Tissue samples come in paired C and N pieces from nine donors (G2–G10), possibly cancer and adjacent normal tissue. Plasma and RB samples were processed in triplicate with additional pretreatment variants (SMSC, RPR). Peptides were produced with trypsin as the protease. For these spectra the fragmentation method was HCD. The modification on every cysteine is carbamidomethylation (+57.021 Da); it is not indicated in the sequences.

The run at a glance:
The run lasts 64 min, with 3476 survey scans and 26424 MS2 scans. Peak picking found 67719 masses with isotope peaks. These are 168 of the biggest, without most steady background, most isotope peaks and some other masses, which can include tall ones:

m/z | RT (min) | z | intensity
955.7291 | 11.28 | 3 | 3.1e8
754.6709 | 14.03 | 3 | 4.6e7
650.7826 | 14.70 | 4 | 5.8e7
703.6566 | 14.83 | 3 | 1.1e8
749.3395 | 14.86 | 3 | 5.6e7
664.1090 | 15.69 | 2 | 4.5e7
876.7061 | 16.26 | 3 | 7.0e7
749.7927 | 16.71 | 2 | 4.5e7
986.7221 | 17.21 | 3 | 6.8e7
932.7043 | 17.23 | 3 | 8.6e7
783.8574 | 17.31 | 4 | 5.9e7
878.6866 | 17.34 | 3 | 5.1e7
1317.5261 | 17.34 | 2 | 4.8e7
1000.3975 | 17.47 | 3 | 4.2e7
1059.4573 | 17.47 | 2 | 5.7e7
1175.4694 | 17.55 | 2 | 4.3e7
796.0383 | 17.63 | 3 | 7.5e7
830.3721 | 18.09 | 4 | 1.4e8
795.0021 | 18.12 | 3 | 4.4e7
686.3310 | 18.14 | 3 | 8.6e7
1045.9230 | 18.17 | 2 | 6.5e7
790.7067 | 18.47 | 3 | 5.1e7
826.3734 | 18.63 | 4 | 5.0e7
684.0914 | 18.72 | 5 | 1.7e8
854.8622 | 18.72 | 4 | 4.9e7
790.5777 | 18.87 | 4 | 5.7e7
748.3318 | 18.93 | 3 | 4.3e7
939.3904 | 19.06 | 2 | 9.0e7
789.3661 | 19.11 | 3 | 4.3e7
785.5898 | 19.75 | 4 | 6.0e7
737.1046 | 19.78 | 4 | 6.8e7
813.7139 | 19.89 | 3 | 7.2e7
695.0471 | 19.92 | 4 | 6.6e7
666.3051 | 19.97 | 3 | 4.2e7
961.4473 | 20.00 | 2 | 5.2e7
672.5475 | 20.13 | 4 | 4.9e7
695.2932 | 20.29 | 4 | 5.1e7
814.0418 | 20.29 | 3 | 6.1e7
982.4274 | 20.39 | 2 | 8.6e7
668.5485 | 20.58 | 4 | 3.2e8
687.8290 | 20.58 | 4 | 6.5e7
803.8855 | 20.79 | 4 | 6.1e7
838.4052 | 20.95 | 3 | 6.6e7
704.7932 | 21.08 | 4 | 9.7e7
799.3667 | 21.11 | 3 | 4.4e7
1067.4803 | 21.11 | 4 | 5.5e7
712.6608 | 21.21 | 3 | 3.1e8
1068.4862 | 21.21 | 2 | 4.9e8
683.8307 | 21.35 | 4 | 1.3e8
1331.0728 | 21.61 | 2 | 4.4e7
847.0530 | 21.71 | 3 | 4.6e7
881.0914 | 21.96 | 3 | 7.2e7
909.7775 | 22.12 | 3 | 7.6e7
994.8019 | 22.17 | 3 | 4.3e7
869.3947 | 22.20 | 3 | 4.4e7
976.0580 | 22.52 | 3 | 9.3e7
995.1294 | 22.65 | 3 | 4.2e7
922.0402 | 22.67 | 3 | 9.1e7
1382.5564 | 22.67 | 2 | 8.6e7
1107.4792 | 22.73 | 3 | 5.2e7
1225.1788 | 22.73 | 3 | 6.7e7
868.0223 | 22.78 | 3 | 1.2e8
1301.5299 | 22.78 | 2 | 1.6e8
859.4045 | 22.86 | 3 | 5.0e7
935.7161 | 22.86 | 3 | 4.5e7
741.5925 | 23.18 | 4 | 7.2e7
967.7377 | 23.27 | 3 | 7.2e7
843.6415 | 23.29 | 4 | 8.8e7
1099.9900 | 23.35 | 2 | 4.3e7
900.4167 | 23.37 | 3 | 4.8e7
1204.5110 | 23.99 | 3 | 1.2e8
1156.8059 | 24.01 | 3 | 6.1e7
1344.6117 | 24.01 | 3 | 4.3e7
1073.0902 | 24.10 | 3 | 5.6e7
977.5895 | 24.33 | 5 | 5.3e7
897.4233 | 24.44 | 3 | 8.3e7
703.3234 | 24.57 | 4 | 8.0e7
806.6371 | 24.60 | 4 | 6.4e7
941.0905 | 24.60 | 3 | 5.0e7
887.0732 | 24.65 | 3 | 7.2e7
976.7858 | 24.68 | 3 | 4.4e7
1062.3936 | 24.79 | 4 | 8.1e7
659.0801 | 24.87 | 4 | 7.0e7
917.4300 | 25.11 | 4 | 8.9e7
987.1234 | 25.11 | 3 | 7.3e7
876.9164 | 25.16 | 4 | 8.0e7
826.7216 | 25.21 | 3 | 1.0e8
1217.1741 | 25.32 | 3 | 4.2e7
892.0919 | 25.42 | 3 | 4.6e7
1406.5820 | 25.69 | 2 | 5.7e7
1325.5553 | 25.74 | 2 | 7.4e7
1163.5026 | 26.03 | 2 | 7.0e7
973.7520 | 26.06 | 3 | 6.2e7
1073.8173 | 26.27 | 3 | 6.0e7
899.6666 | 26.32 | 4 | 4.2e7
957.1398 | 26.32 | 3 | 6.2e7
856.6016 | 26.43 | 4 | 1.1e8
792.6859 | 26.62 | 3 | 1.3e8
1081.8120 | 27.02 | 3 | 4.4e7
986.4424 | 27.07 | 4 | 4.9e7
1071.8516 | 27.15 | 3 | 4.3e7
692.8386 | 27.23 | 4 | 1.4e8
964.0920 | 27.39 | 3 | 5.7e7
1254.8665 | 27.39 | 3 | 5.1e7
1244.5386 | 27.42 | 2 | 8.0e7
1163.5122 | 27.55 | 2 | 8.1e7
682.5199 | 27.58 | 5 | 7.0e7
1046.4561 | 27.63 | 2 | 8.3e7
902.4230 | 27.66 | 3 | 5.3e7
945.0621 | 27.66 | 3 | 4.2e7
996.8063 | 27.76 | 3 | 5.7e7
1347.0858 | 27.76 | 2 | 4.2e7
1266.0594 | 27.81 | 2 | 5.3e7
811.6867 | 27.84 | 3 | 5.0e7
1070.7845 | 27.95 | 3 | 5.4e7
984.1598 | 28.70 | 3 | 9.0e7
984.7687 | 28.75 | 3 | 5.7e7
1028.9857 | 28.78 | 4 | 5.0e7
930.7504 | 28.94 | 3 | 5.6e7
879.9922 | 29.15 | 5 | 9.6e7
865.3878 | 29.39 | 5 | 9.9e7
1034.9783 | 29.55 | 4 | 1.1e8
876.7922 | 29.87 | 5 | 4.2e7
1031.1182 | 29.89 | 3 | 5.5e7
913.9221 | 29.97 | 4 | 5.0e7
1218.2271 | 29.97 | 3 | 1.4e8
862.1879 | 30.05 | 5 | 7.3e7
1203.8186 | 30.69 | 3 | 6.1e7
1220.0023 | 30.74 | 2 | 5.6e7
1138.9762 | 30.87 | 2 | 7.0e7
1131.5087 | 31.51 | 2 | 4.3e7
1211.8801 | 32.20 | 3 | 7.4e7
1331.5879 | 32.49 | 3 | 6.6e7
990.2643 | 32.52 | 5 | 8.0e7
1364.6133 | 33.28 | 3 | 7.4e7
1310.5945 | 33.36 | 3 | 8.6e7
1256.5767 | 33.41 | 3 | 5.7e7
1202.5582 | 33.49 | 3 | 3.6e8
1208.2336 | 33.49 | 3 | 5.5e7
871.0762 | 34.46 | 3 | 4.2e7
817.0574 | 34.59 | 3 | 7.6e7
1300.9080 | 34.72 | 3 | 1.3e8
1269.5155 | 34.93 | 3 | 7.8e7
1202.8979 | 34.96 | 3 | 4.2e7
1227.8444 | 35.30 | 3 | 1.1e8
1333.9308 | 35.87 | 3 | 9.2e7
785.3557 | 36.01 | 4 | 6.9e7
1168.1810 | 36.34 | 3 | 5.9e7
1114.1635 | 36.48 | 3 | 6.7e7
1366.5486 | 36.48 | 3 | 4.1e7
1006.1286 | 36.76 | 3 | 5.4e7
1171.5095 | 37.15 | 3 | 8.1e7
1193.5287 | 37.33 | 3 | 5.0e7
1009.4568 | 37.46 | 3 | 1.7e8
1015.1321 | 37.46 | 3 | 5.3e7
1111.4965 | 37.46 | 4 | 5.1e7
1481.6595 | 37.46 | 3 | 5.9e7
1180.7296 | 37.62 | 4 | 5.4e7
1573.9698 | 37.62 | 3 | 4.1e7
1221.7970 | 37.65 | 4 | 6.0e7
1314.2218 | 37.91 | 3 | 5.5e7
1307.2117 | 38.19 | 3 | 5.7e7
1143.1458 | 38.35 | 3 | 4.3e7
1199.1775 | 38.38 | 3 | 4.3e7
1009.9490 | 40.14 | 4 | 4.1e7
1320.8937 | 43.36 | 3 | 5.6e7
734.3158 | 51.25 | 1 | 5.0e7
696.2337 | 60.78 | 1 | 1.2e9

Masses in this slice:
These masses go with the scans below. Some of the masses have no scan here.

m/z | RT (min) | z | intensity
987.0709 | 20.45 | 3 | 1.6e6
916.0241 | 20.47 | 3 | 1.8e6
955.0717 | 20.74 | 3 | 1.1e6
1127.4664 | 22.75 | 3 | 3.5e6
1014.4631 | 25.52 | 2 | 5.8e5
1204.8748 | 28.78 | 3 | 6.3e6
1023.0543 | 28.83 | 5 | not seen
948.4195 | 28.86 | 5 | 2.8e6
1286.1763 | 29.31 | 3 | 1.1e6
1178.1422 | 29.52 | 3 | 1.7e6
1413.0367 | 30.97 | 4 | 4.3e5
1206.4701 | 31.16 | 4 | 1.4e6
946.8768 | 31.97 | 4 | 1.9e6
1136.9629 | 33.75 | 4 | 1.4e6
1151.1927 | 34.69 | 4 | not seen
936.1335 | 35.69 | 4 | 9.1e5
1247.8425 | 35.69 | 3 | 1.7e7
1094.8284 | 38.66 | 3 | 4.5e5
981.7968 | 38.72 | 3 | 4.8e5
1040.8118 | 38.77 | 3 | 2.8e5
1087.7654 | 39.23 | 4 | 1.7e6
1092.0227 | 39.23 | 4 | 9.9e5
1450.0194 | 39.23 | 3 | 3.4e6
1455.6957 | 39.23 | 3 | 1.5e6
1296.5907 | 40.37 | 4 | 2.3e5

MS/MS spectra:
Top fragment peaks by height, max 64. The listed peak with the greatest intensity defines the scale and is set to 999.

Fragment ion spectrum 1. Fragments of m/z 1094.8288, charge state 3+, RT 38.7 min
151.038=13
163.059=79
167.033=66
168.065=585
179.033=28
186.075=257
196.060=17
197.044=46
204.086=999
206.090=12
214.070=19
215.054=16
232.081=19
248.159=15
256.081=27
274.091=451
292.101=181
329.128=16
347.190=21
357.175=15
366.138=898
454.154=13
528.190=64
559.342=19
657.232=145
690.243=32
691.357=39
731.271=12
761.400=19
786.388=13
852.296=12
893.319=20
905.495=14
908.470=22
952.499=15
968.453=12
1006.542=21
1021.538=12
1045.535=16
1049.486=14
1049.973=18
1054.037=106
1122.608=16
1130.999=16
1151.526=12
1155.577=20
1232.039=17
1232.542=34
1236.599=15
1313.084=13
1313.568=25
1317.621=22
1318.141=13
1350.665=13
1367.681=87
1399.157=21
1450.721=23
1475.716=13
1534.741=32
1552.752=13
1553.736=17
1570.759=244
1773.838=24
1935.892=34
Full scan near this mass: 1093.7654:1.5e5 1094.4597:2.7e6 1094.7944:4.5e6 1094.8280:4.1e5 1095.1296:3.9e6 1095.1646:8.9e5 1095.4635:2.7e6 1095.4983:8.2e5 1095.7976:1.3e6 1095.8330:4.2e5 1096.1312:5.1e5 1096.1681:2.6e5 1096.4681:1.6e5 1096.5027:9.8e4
Marked peaks: 168.065 = ox HexNAc-2H2O; 186.075 = ox HexNAc-H2O; 204.086 = ox HexNAc; 248.159 = y_2+; 357.175 = b_3+; 366.138 = ox HexHexNAc; 528.190 = ox Hex2HexNAc; 691.357 = y_6+; 905.495 = y_8+; 952.499 = Y0++; 1006.542 = y_9+; 1054.037 = Y1++; 1155.577 = Y2++; 1236.599 = Y3++; 1317.621 = Y4++
Possible peptides: {"QDILNNSLTTLSQDITK plus an N-glycan near 1378 Da; its composition is open": "highly likely"}

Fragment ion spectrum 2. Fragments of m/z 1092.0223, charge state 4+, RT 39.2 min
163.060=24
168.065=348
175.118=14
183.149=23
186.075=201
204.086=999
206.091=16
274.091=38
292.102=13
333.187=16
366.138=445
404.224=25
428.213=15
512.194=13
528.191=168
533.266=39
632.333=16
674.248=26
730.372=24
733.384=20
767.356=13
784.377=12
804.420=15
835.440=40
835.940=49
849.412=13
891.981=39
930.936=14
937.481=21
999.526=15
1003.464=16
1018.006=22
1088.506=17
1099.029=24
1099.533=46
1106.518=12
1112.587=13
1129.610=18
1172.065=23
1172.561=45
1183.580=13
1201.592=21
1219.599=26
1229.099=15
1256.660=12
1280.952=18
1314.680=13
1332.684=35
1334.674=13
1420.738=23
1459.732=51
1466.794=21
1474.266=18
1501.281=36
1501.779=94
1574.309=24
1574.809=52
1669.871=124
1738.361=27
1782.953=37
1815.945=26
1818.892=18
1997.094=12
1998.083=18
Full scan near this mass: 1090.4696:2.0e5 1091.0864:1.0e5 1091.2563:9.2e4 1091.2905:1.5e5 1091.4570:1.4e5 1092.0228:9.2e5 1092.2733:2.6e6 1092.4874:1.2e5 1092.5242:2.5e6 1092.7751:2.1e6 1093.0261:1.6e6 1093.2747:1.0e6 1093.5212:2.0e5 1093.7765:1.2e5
Marked peaks: 168.065 = ox HexNAc-2H2O; 175.118 = y_1+; 186.075 = ox HexNAc-H2O; 204.086 = ox HexNAc; 333.187 = y_3+; 366.138 = ox HexHexNAc; 404.224 = y_4+; 428.213 = b_4+; 512.194 = ox HexHexNAcFuc; 528.191 = ox Hex2HexNAc; 533.266 = y_5+; 632.333 = y_6+; 733.384 = y_7+; 784.377 = b_8-H2O+; 804.420 = y_8+; 1112.587 = b_11-NH3+; 1129.610 = b_11+; 1256.660 = y_12+; 1466.794 = y_14+; 1501.281 = Y2++; 1501.779 = Y2++ isotope; 1574.309 = Y2+Fuc++; 1574.809 = Y2+Fuc++ isotope
Possible peptides: {"EANLTSSVTILPLPLQNATVEAGTR, glycosylated (about 1769 Da of glycan, composition uncertain), taking the precursor as the M+1 isotope peak": "highly likely"}

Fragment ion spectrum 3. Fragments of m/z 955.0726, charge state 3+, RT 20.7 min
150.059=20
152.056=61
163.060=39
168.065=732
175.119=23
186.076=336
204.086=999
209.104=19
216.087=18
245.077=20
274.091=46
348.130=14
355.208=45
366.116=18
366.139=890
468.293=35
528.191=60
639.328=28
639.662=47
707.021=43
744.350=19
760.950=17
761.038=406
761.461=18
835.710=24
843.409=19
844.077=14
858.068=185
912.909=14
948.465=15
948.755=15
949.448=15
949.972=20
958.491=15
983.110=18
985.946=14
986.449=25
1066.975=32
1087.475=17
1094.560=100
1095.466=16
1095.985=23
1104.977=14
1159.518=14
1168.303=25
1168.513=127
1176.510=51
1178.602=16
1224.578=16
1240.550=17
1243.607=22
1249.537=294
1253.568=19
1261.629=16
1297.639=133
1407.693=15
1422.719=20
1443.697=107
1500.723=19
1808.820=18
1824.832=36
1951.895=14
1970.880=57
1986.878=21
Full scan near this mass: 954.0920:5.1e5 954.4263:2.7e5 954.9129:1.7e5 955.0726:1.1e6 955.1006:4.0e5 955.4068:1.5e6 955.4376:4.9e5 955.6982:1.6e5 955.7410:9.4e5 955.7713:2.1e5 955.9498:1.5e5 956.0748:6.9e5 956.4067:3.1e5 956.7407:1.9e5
Marked peaks: 168.065 = ox HexNAc-2H2O; 186.076 = ox HexNAc-H2O; 204.086 = ox HexNAc; 209.104 = int. HA; 355.208 = y_3+; 366.139 = ox HexHexNAc; 468.293 = y_4+; 528.191 = ox Hex2HexNAc; 912.909 = Y4++; 948.465 = b_8+; 1094.560 = Y0+; 1297.639 = Y1+; 1443.697 = Y1+Fuc+; 1500.723 = Y2+; 1824.832 = Y4+; 1986.878 = Y5+
Possible peptides: {"NYSYVIHAK with an N-glycan of about 1769 Da, composition not settled": "highly likely"}

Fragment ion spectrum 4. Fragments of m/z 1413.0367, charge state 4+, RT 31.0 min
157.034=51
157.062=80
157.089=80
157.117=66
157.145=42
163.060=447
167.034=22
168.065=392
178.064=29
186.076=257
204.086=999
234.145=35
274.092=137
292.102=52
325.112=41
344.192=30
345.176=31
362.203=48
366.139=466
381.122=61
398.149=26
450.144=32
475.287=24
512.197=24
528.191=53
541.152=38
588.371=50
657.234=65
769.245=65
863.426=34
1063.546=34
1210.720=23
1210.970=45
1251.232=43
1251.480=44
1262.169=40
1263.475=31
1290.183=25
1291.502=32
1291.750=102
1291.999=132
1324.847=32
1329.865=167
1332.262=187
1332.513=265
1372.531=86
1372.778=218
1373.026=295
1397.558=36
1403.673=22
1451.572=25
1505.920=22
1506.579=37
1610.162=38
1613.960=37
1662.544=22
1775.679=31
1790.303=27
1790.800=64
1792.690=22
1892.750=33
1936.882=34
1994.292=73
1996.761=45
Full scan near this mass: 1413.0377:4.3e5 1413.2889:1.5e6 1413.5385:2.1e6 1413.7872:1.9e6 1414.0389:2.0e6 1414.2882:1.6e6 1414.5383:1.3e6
Marked peaks: 168.065 = ox HexNAc-2H2O; 186.076 = ox HexNAc-H2O; 204.086 = ox HexNAc; 234.145 = y_2+; 344.192 = y_3-H2O+; 345.176 = y_3-NH3+; 362.203 = y_3+; 366.139 = ox HexHexNAc; 381.122 = b_3+; 475.287 = y_4+; 528.191 = ox Hex2HexNAc; 541.152 = b_4+; 588.371 = y_5+; 769.245 = b_6+; 863.426 = y_7+; 1063.546 = y_9+; 1262.169 = Y0+++; 1329.865 = Y1+++; 1397.558 = Y2+++; 1403.673 = y_12+; 1892.750 = Y0++; 1994.292 = Y1++
Possible peptides: {"YGCCPMPNATCCSDHLHCCPQDTVCDLIQSK plus an N-glycan near 1865 Da; its composition is open": "highly likely"}

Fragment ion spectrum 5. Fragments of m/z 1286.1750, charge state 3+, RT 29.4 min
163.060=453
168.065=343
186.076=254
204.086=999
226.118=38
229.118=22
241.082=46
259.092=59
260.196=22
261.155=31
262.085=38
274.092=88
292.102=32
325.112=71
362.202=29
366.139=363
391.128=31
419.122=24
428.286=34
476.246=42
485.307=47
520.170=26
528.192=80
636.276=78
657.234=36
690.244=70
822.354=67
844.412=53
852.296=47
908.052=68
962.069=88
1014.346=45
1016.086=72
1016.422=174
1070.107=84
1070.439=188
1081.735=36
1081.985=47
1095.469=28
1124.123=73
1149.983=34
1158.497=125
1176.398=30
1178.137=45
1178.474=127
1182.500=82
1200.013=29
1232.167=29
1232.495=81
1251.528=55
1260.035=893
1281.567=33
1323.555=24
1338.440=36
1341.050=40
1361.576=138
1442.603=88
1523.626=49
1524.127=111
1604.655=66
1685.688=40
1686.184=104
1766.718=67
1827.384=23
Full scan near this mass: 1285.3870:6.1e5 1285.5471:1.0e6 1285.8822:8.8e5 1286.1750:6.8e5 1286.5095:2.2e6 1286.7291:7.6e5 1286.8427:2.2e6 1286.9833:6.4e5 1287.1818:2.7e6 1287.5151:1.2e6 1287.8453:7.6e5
Marked peaks: 168.065 = ox HexNAc-2H2O; 186.076 = ox HexNAc-H2O; 204.086 = ox HexNAc; 241.082 = int. EE-H2O; 259.092 = int. EE; 261.155 = y_2+; 262.085 = b_2+; 362.202 = y_3+; 366.139 = ox HexHexNAc; 391.128 = b_3+; 419.122 = int. CEE; 476.246 = y_4+; 520.170 = b_4+; 528.192 = ox Hex2HexNAc; 636.276 = y_5+; 822.354 = y_6+; 908.052 = Y2+++; 962.069 = Y3+++; 1016.086 = Y4+++; 1016.422 = Y4+++ isotope; 1070.107 = Y5+++; 1070.439 = Y5+++ isotope; 1095.469 = y_8+; 1158.497 = Y0++; 1182.500 = y_9+; 1260.035 = Y1++; 1281.567 = y_10+; 1361.576 = Y2++; 1442.603 = Y3++; 1523.626 = Y4++; 1524.127 = Y4++ isotope; 1604.655 = Y5++
Possible peptides: {"TCEECLKNVSCLWCNTNK with an N-glycan of about 1541 Da, composition not settled": "highly likely"}

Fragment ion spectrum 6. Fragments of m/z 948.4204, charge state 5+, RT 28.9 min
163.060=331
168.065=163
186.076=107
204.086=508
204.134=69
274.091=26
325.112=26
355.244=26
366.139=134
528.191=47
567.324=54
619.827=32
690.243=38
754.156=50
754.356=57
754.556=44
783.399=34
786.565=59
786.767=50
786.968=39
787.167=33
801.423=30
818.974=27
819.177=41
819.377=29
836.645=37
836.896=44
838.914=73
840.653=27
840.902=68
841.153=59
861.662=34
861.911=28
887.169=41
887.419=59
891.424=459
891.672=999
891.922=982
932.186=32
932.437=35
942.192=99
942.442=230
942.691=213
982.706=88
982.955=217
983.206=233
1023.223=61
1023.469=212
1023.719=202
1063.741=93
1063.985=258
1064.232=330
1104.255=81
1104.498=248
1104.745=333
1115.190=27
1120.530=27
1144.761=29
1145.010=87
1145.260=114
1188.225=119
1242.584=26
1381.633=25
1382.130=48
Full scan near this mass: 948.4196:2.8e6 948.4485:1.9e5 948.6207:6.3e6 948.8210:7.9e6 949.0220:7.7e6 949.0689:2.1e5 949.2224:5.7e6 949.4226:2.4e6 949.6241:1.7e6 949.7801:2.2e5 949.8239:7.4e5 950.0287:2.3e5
Marked peaks: 168.065 = ox HexNAc-2H2O; 186.076 = ox HexNAc-H2O; 204.086 = ox HexNAc; 204.134 = y_2+; 355.244 = b_3+; 366.139 = ox HexHexNAc; 528.191 = ox Hex2HexNAc; 567.324 = b_5+; 619.827 = b_11++; 783.399 = b_7+; 801.423 = y_7+; 838.914 = b_15++; 840.653 = Y0++++; 840.902 = Y0++++ isotope; 841.153 = Y0++++ 2nd isotope; 887.419 = b_16-NH3++; 891.424 = Y1++++; 891.672 = Y1++++ isotope; 891.922 = Y1++++ 2nd isotope; 942.192 = Y2++++; 942.442 = Y2++++ isotope; 942.691 = Y2++++ 2nd isotope; 982.706 = Y3++++; 982.955 = Y3++++ isotope; 983.206 = Y3++++ 2nd isotope; 1023.223 = Y4++++; 1023.469 = Y4++++ isotope; 1023.719 = Y4++++ 2nd isotope; 1120.530 = Y0+++; 1188.225 = Y1+++
Possible peptides: {"VVRPDSELGERPPEDN[+1378.4757]QSFQYDHEAFLGK": "highly likely"}

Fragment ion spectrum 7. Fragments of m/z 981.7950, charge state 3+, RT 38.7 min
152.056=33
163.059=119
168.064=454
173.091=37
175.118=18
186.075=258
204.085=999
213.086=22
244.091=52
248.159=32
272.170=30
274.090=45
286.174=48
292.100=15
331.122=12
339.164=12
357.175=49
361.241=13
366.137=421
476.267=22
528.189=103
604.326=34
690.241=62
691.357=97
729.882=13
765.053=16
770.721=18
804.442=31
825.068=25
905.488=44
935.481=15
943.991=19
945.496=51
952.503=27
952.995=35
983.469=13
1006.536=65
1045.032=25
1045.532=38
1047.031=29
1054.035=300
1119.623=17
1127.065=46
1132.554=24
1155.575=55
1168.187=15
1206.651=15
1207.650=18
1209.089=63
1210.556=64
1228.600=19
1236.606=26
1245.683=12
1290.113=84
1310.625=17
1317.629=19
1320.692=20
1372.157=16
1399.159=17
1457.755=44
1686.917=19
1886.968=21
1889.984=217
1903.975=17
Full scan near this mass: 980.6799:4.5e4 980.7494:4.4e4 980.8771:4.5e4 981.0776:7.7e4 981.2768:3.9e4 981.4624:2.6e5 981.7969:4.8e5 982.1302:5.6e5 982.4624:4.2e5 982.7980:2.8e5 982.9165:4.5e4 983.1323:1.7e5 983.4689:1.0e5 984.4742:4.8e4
Marked peaks: 168.064 = ox HexNAc-2H2O; 186.075 = ox HexNAc-H2O; 204.085 = ox HexNAc; 244.091 = b_2+; 248.159 = y_2+; 331.122 = int. SQD; 339.164 = b_3-H2O+; 357.175 = b_3+; 361.241 = y_3+; 366.137 = ox HexHexNAc; 476.267 = y_4+; 528.189 = ox Hex2HexNAc; 604.326 = y_5+; 691.357 = y_6+; 770.721 = Y2+++; 804.442 = y_7+; 905.488 = y_8+; 952.503 = Y0++; 1006.536 = y_9+; 1054.035 = Y1++; 1119.623 = y_10+; 1127.065 = Y1+Fuc++; 1155.575 = Y2++; 1206.651 = y_11+; 1207.650 = y_11+ isotope; 1228.600 = Y2+Fuc++; 1236.606 = Y3++; 1317.629 = Y4++; 1320.692 = y_12+; 1903.975 = Y0+
Possible peptides: {"QDILNNSLTTLSQDITK with an N-glycan of about 1038 Da, composition not settled, taking the precursor as the M+1 isotope peak": "highly likely"}

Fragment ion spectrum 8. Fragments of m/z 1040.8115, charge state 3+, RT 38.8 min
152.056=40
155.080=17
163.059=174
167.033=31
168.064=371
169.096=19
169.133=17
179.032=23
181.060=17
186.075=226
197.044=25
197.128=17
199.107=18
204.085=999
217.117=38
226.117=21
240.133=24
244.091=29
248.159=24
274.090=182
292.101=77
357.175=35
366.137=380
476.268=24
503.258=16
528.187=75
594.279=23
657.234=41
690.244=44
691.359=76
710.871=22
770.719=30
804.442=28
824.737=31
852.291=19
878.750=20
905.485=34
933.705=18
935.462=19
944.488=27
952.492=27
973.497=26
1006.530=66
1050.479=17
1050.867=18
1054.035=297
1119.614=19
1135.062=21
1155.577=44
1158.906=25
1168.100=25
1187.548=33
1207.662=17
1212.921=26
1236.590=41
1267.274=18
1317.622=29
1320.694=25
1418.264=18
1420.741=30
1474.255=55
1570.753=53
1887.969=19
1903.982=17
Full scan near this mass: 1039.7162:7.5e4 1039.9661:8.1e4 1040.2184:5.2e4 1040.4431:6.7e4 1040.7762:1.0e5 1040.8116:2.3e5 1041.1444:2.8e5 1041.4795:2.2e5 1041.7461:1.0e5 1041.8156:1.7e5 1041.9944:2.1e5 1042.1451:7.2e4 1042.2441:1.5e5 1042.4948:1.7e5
Marked peaks: 168.064 = ox HexNAc-2H2O; 186.075 = ox HexNAc-H2O; 204.085 = ox HexNAc; 244.091 = b_2+; 248.159 = y_2+; 357.175 = b_3+; 366.137 = ox HexHexNAc; 476.268 = y_4+; 528.187 = ox Hex2HexNAc; 691.359 = y_6+; 770.719 = Y2+++; 804.442 = y_7+; 824.737 = Y3+++; 878.750 = Y4+++; 905.485 = y_8+; 952.492 = Y0++; 1006.530 = y_9+; 1054.035 = Y1++; 1119.614 = y_10+; 1155.577 = Y2++; 1236.590 = Y3++; 1317.622 = Y4++; 1320.694 = y_12+; 1903.982 = Y0+
Possible peptides: {"QDILNNSLTTLSQDITK carrying about 1216 Da of N-glycan of unsettled composition": "highly likely"}

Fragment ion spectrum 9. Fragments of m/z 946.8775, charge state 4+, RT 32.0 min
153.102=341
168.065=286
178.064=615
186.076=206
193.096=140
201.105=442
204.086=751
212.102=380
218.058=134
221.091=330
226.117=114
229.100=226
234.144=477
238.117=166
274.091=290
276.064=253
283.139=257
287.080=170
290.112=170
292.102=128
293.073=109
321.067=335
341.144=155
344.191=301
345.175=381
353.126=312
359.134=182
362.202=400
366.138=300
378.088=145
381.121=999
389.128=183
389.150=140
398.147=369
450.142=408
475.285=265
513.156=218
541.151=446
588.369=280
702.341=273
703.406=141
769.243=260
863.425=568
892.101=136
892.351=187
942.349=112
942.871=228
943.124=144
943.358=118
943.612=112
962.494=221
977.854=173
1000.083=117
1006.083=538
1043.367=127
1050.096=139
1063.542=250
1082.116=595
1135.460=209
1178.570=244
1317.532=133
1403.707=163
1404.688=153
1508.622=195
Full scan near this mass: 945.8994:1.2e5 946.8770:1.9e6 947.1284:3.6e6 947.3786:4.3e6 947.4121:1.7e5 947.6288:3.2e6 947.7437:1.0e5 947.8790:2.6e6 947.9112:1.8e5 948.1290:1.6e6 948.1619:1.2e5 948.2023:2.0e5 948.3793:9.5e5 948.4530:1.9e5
Marked peaks: 193.096 = a_2+; 201.105 = int. PM-CO; 212.102 = int. PN; 218.058 = int. GC; 221.091 = b_2+; 226.117 = int. PQ; 229.100 = int. PM; 234.144 = y_2+; 276.064 = int. CD; 283.139 = int. PNA; 293.073 = int. CC-CO; 321.067 = int. CC; 341.144 = int. PQD; 344.191 = y_3-H2O+; 345.175 = y_3-NH3+; 353.126 = a_3+; 362.202 = y_3+; 378.088 = int. GCC; 381.121 = b_3+; 389.128 = int. CPM; 389.150 = int. CDL; 475.285 = y_4+; 513.156 = a_4+; 541.151 = b_4+; 588.369 = y_5+; 702.341 = y_12++; 769.243 = b_6+; 863.425 = y_7+; 962.494 = y_8+; 1006.083 = y_25+++; 1063.542 = y_9+; 1082.116 = y_27+++; 1135.460 = y_28+++; 1178.570 = y_10+; 1508.622 = y_25++
Possible peptides: {"YGCCPMPNATCCSDHLHCCPQDTVCDLIQSK": "highly likely"}

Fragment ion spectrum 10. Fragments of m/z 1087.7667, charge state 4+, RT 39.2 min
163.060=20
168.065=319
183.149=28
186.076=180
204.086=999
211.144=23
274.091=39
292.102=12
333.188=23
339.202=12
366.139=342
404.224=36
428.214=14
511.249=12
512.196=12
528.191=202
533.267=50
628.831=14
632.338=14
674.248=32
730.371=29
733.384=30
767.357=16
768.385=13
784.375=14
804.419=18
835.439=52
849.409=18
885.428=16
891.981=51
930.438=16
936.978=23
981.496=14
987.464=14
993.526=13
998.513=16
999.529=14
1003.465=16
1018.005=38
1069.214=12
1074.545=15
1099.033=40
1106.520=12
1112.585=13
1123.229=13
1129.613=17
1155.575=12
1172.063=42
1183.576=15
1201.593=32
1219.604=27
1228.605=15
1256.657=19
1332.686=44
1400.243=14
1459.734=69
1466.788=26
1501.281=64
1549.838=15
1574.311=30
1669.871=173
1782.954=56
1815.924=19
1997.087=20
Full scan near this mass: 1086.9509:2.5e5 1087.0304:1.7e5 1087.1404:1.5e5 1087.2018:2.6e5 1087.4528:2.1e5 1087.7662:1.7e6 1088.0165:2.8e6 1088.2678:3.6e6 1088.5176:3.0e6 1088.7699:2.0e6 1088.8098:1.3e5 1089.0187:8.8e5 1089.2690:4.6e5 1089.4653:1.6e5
Marked peaks: 168.065 = ox HexNAc-2H2O; 183.149 = int. LP-CO; 186.076 = ox HexNAc-H2O; 204.086 = ox HexNAc; 211.144 = int. LP; 333.188 = y_3+; 339.202 = int. PLQ; 366.139 = ox HexHexNAc; 404.224 = y_4+; 428.214 = b_4+; 511.249 = b_5-H2O+; 512.196 = ox HexHexNAcFuc; 528.191 = ox Hex2HexNAc; 533.267 = y_5+; 628.831 = y_12++; 632.338 = y_6+; 733.384 = y_7+; 784.375 = b_8-H2O+; 804.419 = y_8+; 885.428 = b_9-H2O+; 998.513 = b_10-H2O+; 1112.585 = b_11-NH3+; 1129.613 = b_11+; 1256.657 = y_12+; 1466.788 = y_14+; 1501.281 = Y2++; 1574.311 = Y2+Fuc++
Possible peptides: {"EANLTSSVTILPLPLQNATVEAGTR, glycosylated (about 1753 Da of glycan, composition uncertain)": "highly likely"}

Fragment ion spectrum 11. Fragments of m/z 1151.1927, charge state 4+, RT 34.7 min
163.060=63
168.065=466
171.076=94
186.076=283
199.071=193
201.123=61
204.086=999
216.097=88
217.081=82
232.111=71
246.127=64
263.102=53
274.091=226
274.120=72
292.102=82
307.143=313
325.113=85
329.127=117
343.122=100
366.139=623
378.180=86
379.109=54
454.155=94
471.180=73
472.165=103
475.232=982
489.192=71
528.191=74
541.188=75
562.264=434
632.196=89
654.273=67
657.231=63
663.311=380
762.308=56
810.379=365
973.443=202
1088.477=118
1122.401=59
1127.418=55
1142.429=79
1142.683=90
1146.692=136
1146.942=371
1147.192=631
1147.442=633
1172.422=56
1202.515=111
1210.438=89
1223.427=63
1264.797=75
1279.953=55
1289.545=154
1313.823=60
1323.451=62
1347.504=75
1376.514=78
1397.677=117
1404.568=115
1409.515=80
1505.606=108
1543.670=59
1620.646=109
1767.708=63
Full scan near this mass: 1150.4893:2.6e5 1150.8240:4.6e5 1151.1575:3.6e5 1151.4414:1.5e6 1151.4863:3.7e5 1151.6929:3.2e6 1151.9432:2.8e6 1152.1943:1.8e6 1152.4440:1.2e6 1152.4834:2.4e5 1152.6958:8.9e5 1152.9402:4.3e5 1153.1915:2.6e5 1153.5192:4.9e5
Marked peaks: 199.071 = b_2-NH3+; 216.097 = b_2+; 217.081 = int. SE; 246.127 = int. CI-CO; 263.102 = int. FD; 274.120 = int. CI; 307.143 = y_2+; 329.127 = int. PAC; 343.122 = b_4-NH3+; 378.180 = y_3+; 379.109 = int. CMS; 471.180 = b_5-H2O+; 472.165 = b_5-NH3+; 475.232 = y_4+; 489.192 = b_5+; 562.264 = y_5+; 632.196 = b_6-NH3+; 663.311 = y_6+; 762.308 = b_7+; 810.379 = y_7+; 973.443 = y_8+; 1088.477 = y_9+; 1122.401 = b_10-H2O+; 1146.692 = prec-H2O++++; 1146.942 = prec-NH3++++; 1147.192 = prec-NH3++++ isotope; 1147.442 = prec-NH3++++ 2nd isotope; 1202.515 = y_10+; 1210.438 = b_31+++; 1223.427 = b_21-NH3++; 1264.797 = b_32+++; 1279.953 = b_22-NH3++; 1289.545 = y_11+; 1313.823 = b_33+++; 1347.504 = b_34+++; 1376.514 = b_35+++; 1404.568 = y_12+; 1409.515 = b_24-NH3++; 1505.606 = y_13+; 1620.646 = y_14+; 1767.708 = y_15+
Possible peptides: {"QSGSECICMSPEEDCSHHSEDLCVFDTDSNDYFTSPACK": "highly likely"}

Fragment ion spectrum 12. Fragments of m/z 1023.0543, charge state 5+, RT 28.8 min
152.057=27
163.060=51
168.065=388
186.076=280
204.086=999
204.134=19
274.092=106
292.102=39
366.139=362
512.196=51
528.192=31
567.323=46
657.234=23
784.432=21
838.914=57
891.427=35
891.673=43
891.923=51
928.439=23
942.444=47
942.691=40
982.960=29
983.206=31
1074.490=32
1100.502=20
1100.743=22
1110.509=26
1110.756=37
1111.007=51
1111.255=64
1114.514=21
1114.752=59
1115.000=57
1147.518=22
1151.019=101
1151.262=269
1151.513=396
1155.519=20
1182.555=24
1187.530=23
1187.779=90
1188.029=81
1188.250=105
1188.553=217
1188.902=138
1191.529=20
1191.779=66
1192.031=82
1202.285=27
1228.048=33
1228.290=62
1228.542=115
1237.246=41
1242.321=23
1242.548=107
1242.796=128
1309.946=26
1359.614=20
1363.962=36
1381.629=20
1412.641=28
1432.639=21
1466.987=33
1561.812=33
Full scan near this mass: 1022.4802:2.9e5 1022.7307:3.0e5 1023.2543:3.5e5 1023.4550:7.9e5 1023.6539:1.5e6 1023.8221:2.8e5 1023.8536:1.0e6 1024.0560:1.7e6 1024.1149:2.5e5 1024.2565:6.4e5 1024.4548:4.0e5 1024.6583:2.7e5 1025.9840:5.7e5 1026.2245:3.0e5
Marked peaks: no assignments
Possible peptides: no peptide assigned

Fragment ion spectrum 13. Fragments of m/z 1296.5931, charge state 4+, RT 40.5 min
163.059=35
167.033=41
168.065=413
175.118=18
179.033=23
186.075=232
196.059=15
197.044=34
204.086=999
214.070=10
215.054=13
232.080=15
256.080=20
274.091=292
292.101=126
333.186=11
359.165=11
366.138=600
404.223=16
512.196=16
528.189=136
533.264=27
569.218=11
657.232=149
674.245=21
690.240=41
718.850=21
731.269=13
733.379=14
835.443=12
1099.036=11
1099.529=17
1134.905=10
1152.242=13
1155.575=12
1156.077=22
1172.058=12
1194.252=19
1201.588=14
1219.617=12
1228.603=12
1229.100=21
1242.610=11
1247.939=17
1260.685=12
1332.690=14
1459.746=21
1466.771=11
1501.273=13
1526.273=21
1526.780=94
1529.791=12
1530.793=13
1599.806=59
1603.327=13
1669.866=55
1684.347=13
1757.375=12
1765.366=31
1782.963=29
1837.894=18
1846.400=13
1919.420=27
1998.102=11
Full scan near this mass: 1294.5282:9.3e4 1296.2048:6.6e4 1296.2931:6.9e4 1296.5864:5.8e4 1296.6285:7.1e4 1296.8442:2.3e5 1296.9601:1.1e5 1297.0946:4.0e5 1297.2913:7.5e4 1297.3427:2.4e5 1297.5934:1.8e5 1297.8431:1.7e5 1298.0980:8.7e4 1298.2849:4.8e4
Marked peaks: no assignments
Possible peptides: none found

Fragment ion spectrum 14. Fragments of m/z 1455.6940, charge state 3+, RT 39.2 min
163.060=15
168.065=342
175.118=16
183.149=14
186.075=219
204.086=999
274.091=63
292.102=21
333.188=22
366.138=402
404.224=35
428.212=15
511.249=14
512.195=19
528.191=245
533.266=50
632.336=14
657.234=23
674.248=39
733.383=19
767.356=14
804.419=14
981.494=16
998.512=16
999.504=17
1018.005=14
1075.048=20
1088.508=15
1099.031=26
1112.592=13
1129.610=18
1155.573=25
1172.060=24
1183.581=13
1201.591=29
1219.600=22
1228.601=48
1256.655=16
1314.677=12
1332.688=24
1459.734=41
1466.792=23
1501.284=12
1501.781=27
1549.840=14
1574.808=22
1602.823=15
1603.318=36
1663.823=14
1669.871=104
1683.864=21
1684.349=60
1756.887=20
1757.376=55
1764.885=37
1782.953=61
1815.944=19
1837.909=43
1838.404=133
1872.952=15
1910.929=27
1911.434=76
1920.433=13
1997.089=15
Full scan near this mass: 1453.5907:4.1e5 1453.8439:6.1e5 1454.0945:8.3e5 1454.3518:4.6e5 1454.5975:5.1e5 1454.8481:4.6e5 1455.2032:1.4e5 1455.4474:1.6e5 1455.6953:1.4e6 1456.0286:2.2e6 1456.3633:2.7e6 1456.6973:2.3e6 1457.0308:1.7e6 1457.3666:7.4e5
Marked peaks: no assignments
Possible peptides: no peptide assigned

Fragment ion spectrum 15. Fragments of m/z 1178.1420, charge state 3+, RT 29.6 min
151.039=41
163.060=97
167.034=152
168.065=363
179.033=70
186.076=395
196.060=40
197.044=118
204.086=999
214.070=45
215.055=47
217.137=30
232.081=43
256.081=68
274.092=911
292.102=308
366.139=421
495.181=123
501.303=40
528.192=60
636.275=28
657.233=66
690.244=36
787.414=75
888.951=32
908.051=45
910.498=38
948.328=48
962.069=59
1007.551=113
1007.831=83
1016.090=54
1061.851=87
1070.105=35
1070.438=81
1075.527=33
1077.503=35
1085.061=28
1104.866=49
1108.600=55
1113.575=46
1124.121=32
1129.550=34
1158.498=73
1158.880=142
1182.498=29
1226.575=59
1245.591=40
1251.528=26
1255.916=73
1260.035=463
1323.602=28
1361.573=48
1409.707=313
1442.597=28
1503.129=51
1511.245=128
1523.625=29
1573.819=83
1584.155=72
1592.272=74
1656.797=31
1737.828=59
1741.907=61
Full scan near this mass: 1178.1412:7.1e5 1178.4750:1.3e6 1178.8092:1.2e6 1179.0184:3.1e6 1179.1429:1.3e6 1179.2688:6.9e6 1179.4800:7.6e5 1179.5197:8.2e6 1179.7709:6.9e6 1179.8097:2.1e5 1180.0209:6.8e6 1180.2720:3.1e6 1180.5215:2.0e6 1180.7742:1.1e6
Marked peaks: no assignments
Possible peptides: no peptide assigned

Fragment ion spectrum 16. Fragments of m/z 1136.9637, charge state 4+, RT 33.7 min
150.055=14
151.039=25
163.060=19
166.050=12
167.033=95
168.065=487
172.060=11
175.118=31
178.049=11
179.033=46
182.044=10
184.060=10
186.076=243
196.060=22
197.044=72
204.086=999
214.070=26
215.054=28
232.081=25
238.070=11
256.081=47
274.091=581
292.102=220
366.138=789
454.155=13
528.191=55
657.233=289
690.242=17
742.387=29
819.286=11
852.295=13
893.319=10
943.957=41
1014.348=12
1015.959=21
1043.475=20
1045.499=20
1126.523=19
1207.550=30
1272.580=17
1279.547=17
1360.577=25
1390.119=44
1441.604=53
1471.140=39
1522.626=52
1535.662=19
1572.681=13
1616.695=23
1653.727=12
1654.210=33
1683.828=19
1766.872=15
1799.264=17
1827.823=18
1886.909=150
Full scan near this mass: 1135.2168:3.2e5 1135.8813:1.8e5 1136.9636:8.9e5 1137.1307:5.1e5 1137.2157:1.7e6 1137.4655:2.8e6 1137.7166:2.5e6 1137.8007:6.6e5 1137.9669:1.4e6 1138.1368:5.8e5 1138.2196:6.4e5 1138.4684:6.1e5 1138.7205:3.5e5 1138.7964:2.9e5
Marked peaks: no assignments
Possible peptides: not identified

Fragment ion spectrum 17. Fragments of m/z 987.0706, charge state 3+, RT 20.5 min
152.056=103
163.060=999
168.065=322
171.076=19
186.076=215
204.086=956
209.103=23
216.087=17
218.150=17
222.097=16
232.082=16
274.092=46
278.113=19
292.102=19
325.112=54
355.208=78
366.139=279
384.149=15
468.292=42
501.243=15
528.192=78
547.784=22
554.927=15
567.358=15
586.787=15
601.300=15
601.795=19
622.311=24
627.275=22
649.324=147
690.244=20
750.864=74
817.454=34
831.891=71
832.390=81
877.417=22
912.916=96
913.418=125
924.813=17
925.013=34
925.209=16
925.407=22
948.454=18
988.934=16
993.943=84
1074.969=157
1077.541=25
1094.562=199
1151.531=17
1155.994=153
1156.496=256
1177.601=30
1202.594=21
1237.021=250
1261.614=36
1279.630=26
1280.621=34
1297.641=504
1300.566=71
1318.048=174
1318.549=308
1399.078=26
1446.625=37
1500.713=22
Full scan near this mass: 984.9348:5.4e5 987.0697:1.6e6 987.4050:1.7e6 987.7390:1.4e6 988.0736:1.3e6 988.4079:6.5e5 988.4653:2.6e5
Marked peaks: 168.065 = ox HexNAc-2H2O; 186.076 = ox HexNAc-H2O; 204.086 = ox HexNAc; 209.103 = int. HA; 218.150 = y_2+; 278.113 = b_2+; 355.208 = y_3+; 366.139 = ox HexHexNAc; 468.292 = y_4+; 528.192 = ox Hex2HexNAc; 547.784 = Y0++; 554.927 = Y3+++; 567.358 = y_5+; 627.275 = b_5+; 649.324 = Y1++; 750.864 = Y2++; 817.454 = y_7+; 831.891 = Y3++; 832.390 = Y3++ isotope; 877.417 = b_7+; 912.916 = Y4++; 913.418 = Y4++ isotope; 948.454 = b_8+; 993.943 = Y5++; 1094.562 = Y0+; 1297.641 = Y1+; 1500.713 = Y2+
Possible peptides: {"NYSYVIHAK with an N-glycan of about 1865 Da, composition not settled": "highly likely"}

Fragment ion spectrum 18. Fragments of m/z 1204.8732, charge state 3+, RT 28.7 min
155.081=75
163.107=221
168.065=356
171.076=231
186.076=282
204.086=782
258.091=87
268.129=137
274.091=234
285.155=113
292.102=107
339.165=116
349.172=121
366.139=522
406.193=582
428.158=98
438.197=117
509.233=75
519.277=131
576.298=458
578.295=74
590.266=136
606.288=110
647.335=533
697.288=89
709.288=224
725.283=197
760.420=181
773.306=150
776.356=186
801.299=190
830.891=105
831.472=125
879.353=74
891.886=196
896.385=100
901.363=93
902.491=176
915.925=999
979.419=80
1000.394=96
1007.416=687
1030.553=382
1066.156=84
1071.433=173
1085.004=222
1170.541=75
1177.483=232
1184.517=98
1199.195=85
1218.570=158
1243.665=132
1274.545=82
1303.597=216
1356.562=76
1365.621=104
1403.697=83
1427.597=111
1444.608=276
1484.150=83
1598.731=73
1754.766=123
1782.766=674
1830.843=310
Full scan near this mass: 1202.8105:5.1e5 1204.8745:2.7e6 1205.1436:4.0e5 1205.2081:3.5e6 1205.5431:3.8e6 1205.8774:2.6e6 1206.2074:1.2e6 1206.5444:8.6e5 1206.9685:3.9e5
Marked peaks: no assignments
Possible peptides: unidentified

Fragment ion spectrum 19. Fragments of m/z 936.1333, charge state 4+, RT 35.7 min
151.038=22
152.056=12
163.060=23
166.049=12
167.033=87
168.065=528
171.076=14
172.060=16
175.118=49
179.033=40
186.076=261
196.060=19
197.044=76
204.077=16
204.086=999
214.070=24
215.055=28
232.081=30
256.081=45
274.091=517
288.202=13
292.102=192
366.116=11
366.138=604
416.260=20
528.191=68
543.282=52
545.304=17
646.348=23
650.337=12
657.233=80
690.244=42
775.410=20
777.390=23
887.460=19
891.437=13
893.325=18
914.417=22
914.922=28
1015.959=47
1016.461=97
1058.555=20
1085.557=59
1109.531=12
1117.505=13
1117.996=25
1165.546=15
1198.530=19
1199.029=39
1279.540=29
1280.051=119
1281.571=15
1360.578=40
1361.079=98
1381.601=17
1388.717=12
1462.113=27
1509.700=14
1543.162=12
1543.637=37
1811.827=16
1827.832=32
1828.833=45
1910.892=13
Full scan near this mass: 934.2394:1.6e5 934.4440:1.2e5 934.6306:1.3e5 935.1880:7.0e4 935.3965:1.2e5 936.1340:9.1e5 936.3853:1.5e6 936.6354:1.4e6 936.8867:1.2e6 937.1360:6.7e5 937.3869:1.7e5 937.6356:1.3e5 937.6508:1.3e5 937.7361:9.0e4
Marked peaks: 168.065 = ox HexNAc-2H2O; 175.118 = y_1+; 186.076 = ox HexNAc-H2O; 204.086 = ox HexNAc; 274.091 = ox NeuAc-H2O; 288.202 = y_2+; 292.102 = ox NeuAc; 366.138 = ox HexHexNAc; 416.260 = y_3+; 528.191 = ox Hex2HexNAc; 545.304 = y_4+; 646.348 = y_5+; 657.233 = ox HexHexNAcNeuAc; 777.390 = y_6+; 891.437 = y_7+; 914.417 = Y0++; 914.922 = Y0++ isotope; 1015.959 = Y1++; 1016.461 = Y1++ isotope; 1117.505 = Y2++; 1198.530 = Y3++; 1199.029 = Y3++ isotope; 1279.540 = Y4++; 1360.578 = Y5++; 1361.079 = Y5++ isotope; 1827.832 = Y0+; 1828.833 = Y0+ isotope
Possible peptides: {"GTFTDCALAN[+1913.6770]MTEQIR": "highly likely"}

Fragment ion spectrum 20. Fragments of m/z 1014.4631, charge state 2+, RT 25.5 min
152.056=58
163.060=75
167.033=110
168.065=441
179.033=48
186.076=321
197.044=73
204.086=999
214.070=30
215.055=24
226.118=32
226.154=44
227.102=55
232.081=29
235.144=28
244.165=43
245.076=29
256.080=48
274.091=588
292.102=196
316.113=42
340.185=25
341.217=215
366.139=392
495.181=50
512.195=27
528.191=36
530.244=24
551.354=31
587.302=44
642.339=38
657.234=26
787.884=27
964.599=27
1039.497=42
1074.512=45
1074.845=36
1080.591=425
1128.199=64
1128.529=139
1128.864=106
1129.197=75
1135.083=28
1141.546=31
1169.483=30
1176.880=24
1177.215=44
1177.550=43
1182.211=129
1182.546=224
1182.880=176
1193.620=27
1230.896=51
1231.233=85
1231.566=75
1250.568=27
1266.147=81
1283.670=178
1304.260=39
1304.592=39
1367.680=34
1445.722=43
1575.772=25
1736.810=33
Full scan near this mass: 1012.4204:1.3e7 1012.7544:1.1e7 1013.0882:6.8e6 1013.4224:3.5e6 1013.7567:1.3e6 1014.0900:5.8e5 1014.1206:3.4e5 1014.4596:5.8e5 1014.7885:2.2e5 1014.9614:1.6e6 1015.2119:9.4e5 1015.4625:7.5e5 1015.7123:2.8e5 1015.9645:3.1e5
Marked peaks: 168.065 = ox HexNAc-2H2O; 186.076 = ox HexNAc-H2O; 204.086 = ox HexNAc; 226.154 = y_2-H2O+; 244.165 = y_2+; 245.076 = b_2+; 274.091 = ox NeuAc-H2O; 292.102 = ox NeuAc; 316.113 = b_3+; 341.217 = y_3+; 366.139 = ox HexHexNAc; 530.244 = b_5+; 551.354 = y_5+; 642.339 = Y1++; 657.234 = ox HexHexNAcNeuAc; 1080.591 = Y0+; 1283.670 = Y1+
Possible peptides: {"DEAIT[+947.3230]PLPPK": "highly likely"}

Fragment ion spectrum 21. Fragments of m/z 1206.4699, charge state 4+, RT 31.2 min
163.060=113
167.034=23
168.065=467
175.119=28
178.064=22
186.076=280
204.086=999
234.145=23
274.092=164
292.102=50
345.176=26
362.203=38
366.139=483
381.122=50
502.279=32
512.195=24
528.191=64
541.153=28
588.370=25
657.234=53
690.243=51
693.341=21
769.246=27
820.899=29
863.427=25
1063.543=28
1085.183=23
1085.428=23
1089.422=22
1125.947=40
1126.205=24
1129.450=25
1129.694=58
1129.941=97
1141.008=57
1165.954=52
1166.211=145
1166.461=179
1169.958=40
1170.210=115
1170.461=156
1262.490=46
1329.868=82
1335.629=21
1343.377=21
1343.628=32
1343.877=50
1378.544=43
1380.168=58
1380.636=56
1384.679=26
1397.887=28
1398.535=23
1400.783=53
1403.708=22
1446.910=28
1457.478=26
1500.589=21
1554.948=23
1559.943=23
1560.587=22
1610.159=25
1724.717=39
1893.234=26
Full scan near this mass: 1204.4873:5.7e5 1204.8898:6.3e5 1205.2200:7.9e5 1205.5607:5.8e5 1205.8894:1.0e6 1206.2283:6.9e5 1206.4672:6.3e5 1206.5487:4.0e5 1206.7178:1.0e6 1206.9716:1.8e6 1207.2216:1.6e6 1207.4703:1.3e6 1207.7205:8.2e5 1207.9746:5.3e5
Marked peaks: 168.065 = ox HexNAc-2H2O; 186.076 = ox HexNAc-H2O; 204.086 = ox HexNAc; 234.145 = y_2+; 345.176 = y_3-NH3+; 362.203 = y_3+; 366.139 = ox HexHexNAc; 381.122 = b_3+; 512.195 = ox HexHexNAcFuc; 528.191 = ox Hex2HexNAc; 541.153 = b_4+; 588.370 = y_5+; 693.341 = y_12-H2O++; 769.246 = b_6+; 863.427 = y_7+; 1063.543 = y_9+; 1129.450 = Y4++++; 1129.694 = Y4++++ isotope; 1129.941 = Y4++++ 2nd isotope; 1169.958 = Y5++++; 1170.210 = Y5++++ isotope; 1170.461 = Y5++++ 2nd isotope; 1329.868 = Y1+++; 1378.544 = Y1+Fuc+++
Possible peptides: {"YGCCPMPNATCCSDHLHCCPQDTVCDLIQSK with an N-glycan of about 1038 Da, composition not settled": "highly likely"}

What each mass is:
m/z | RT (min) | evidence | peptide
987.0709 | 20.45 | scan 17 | NYSYVIHAK plus an N-glycan near 1865 Da; its composition is open
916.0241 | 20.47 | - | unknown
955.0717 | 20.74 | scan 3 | NYSYVIHAK with an N-glycan of about 1769 Da, composition not settled
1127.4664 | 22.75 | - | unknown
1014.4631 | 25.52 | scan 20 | DEAIT[+947.3230]PLPPK
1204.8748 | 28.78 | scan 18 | unknown
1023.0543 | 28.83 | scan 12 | unknown
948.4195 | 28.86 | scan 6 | VVRPDSELGERPPEDN[+1378.4757]QSFQYDHEAFLGK
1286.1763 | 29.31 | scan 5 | TCEECLKNVSCLWCNTNK plus an N-glycan near 1541 Da; its composition is open
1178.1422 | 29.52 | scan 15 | unknown
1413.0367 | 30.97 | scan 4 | YGCCPMPNATCCSDHLHCCPQDTVCDLIQSK plus an N-glycan near 1865 Da; its composition is open
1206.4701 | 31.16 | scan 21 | YGCCPMPNATCCSDHLHCCPQDTVCDLIQSK, glycosylated (about 1038 Da of glycan, composition uncertain)
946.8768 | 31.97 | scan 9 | YGCCPMPNATCCSDHLHCCPQDTVCDLIQSK
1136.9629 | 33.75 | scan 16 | unknown
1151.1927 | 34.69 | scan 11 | QSGSECICMSPEEDCSHHSEDLCVFDTDSNDYFTSPACK
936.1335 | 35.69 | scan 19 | GTFTDCALAN[+1913.6770]MTEQIR
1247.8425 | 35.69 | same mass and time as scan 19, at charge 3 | GTFTDCALAN[+1913.6770]MTEQIR
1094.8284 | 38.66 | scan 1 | QDILNNSLTTLSQDITK carrying about 1378 Da of N-glycan of unsettled composition
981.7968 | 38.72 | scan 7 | QDILNNSLTTLSQDITK carrying about 1038 Da of N-glycan of unsettled composition, taking the precursor as the M+1 isotope peak
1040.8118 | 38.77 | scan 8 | QDILNNSLTTLSQDITK carrying about 1216 Da of N-glycan of unsettled composition
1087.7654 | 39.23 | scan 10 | EANLTSSVTILPLPLQNATVEAGTR, glycosylated (about 1753 Da of glycan, composition uncertain)
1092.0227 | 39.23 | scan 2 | EANLTSSVTILPLPLQNATVEAGTR carrying about 1769 Da of N-glycan of unsettled composition, taking the precursor as the M+1 isotope peak
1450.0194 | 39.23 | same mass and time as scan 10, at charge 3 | EANLTSSVTILPLPLQNATVEAGTR carrying about 1753 Da of N-glycan of unsettled composition
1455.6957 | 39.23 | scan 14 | unknown
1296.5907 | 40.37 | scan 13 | unknown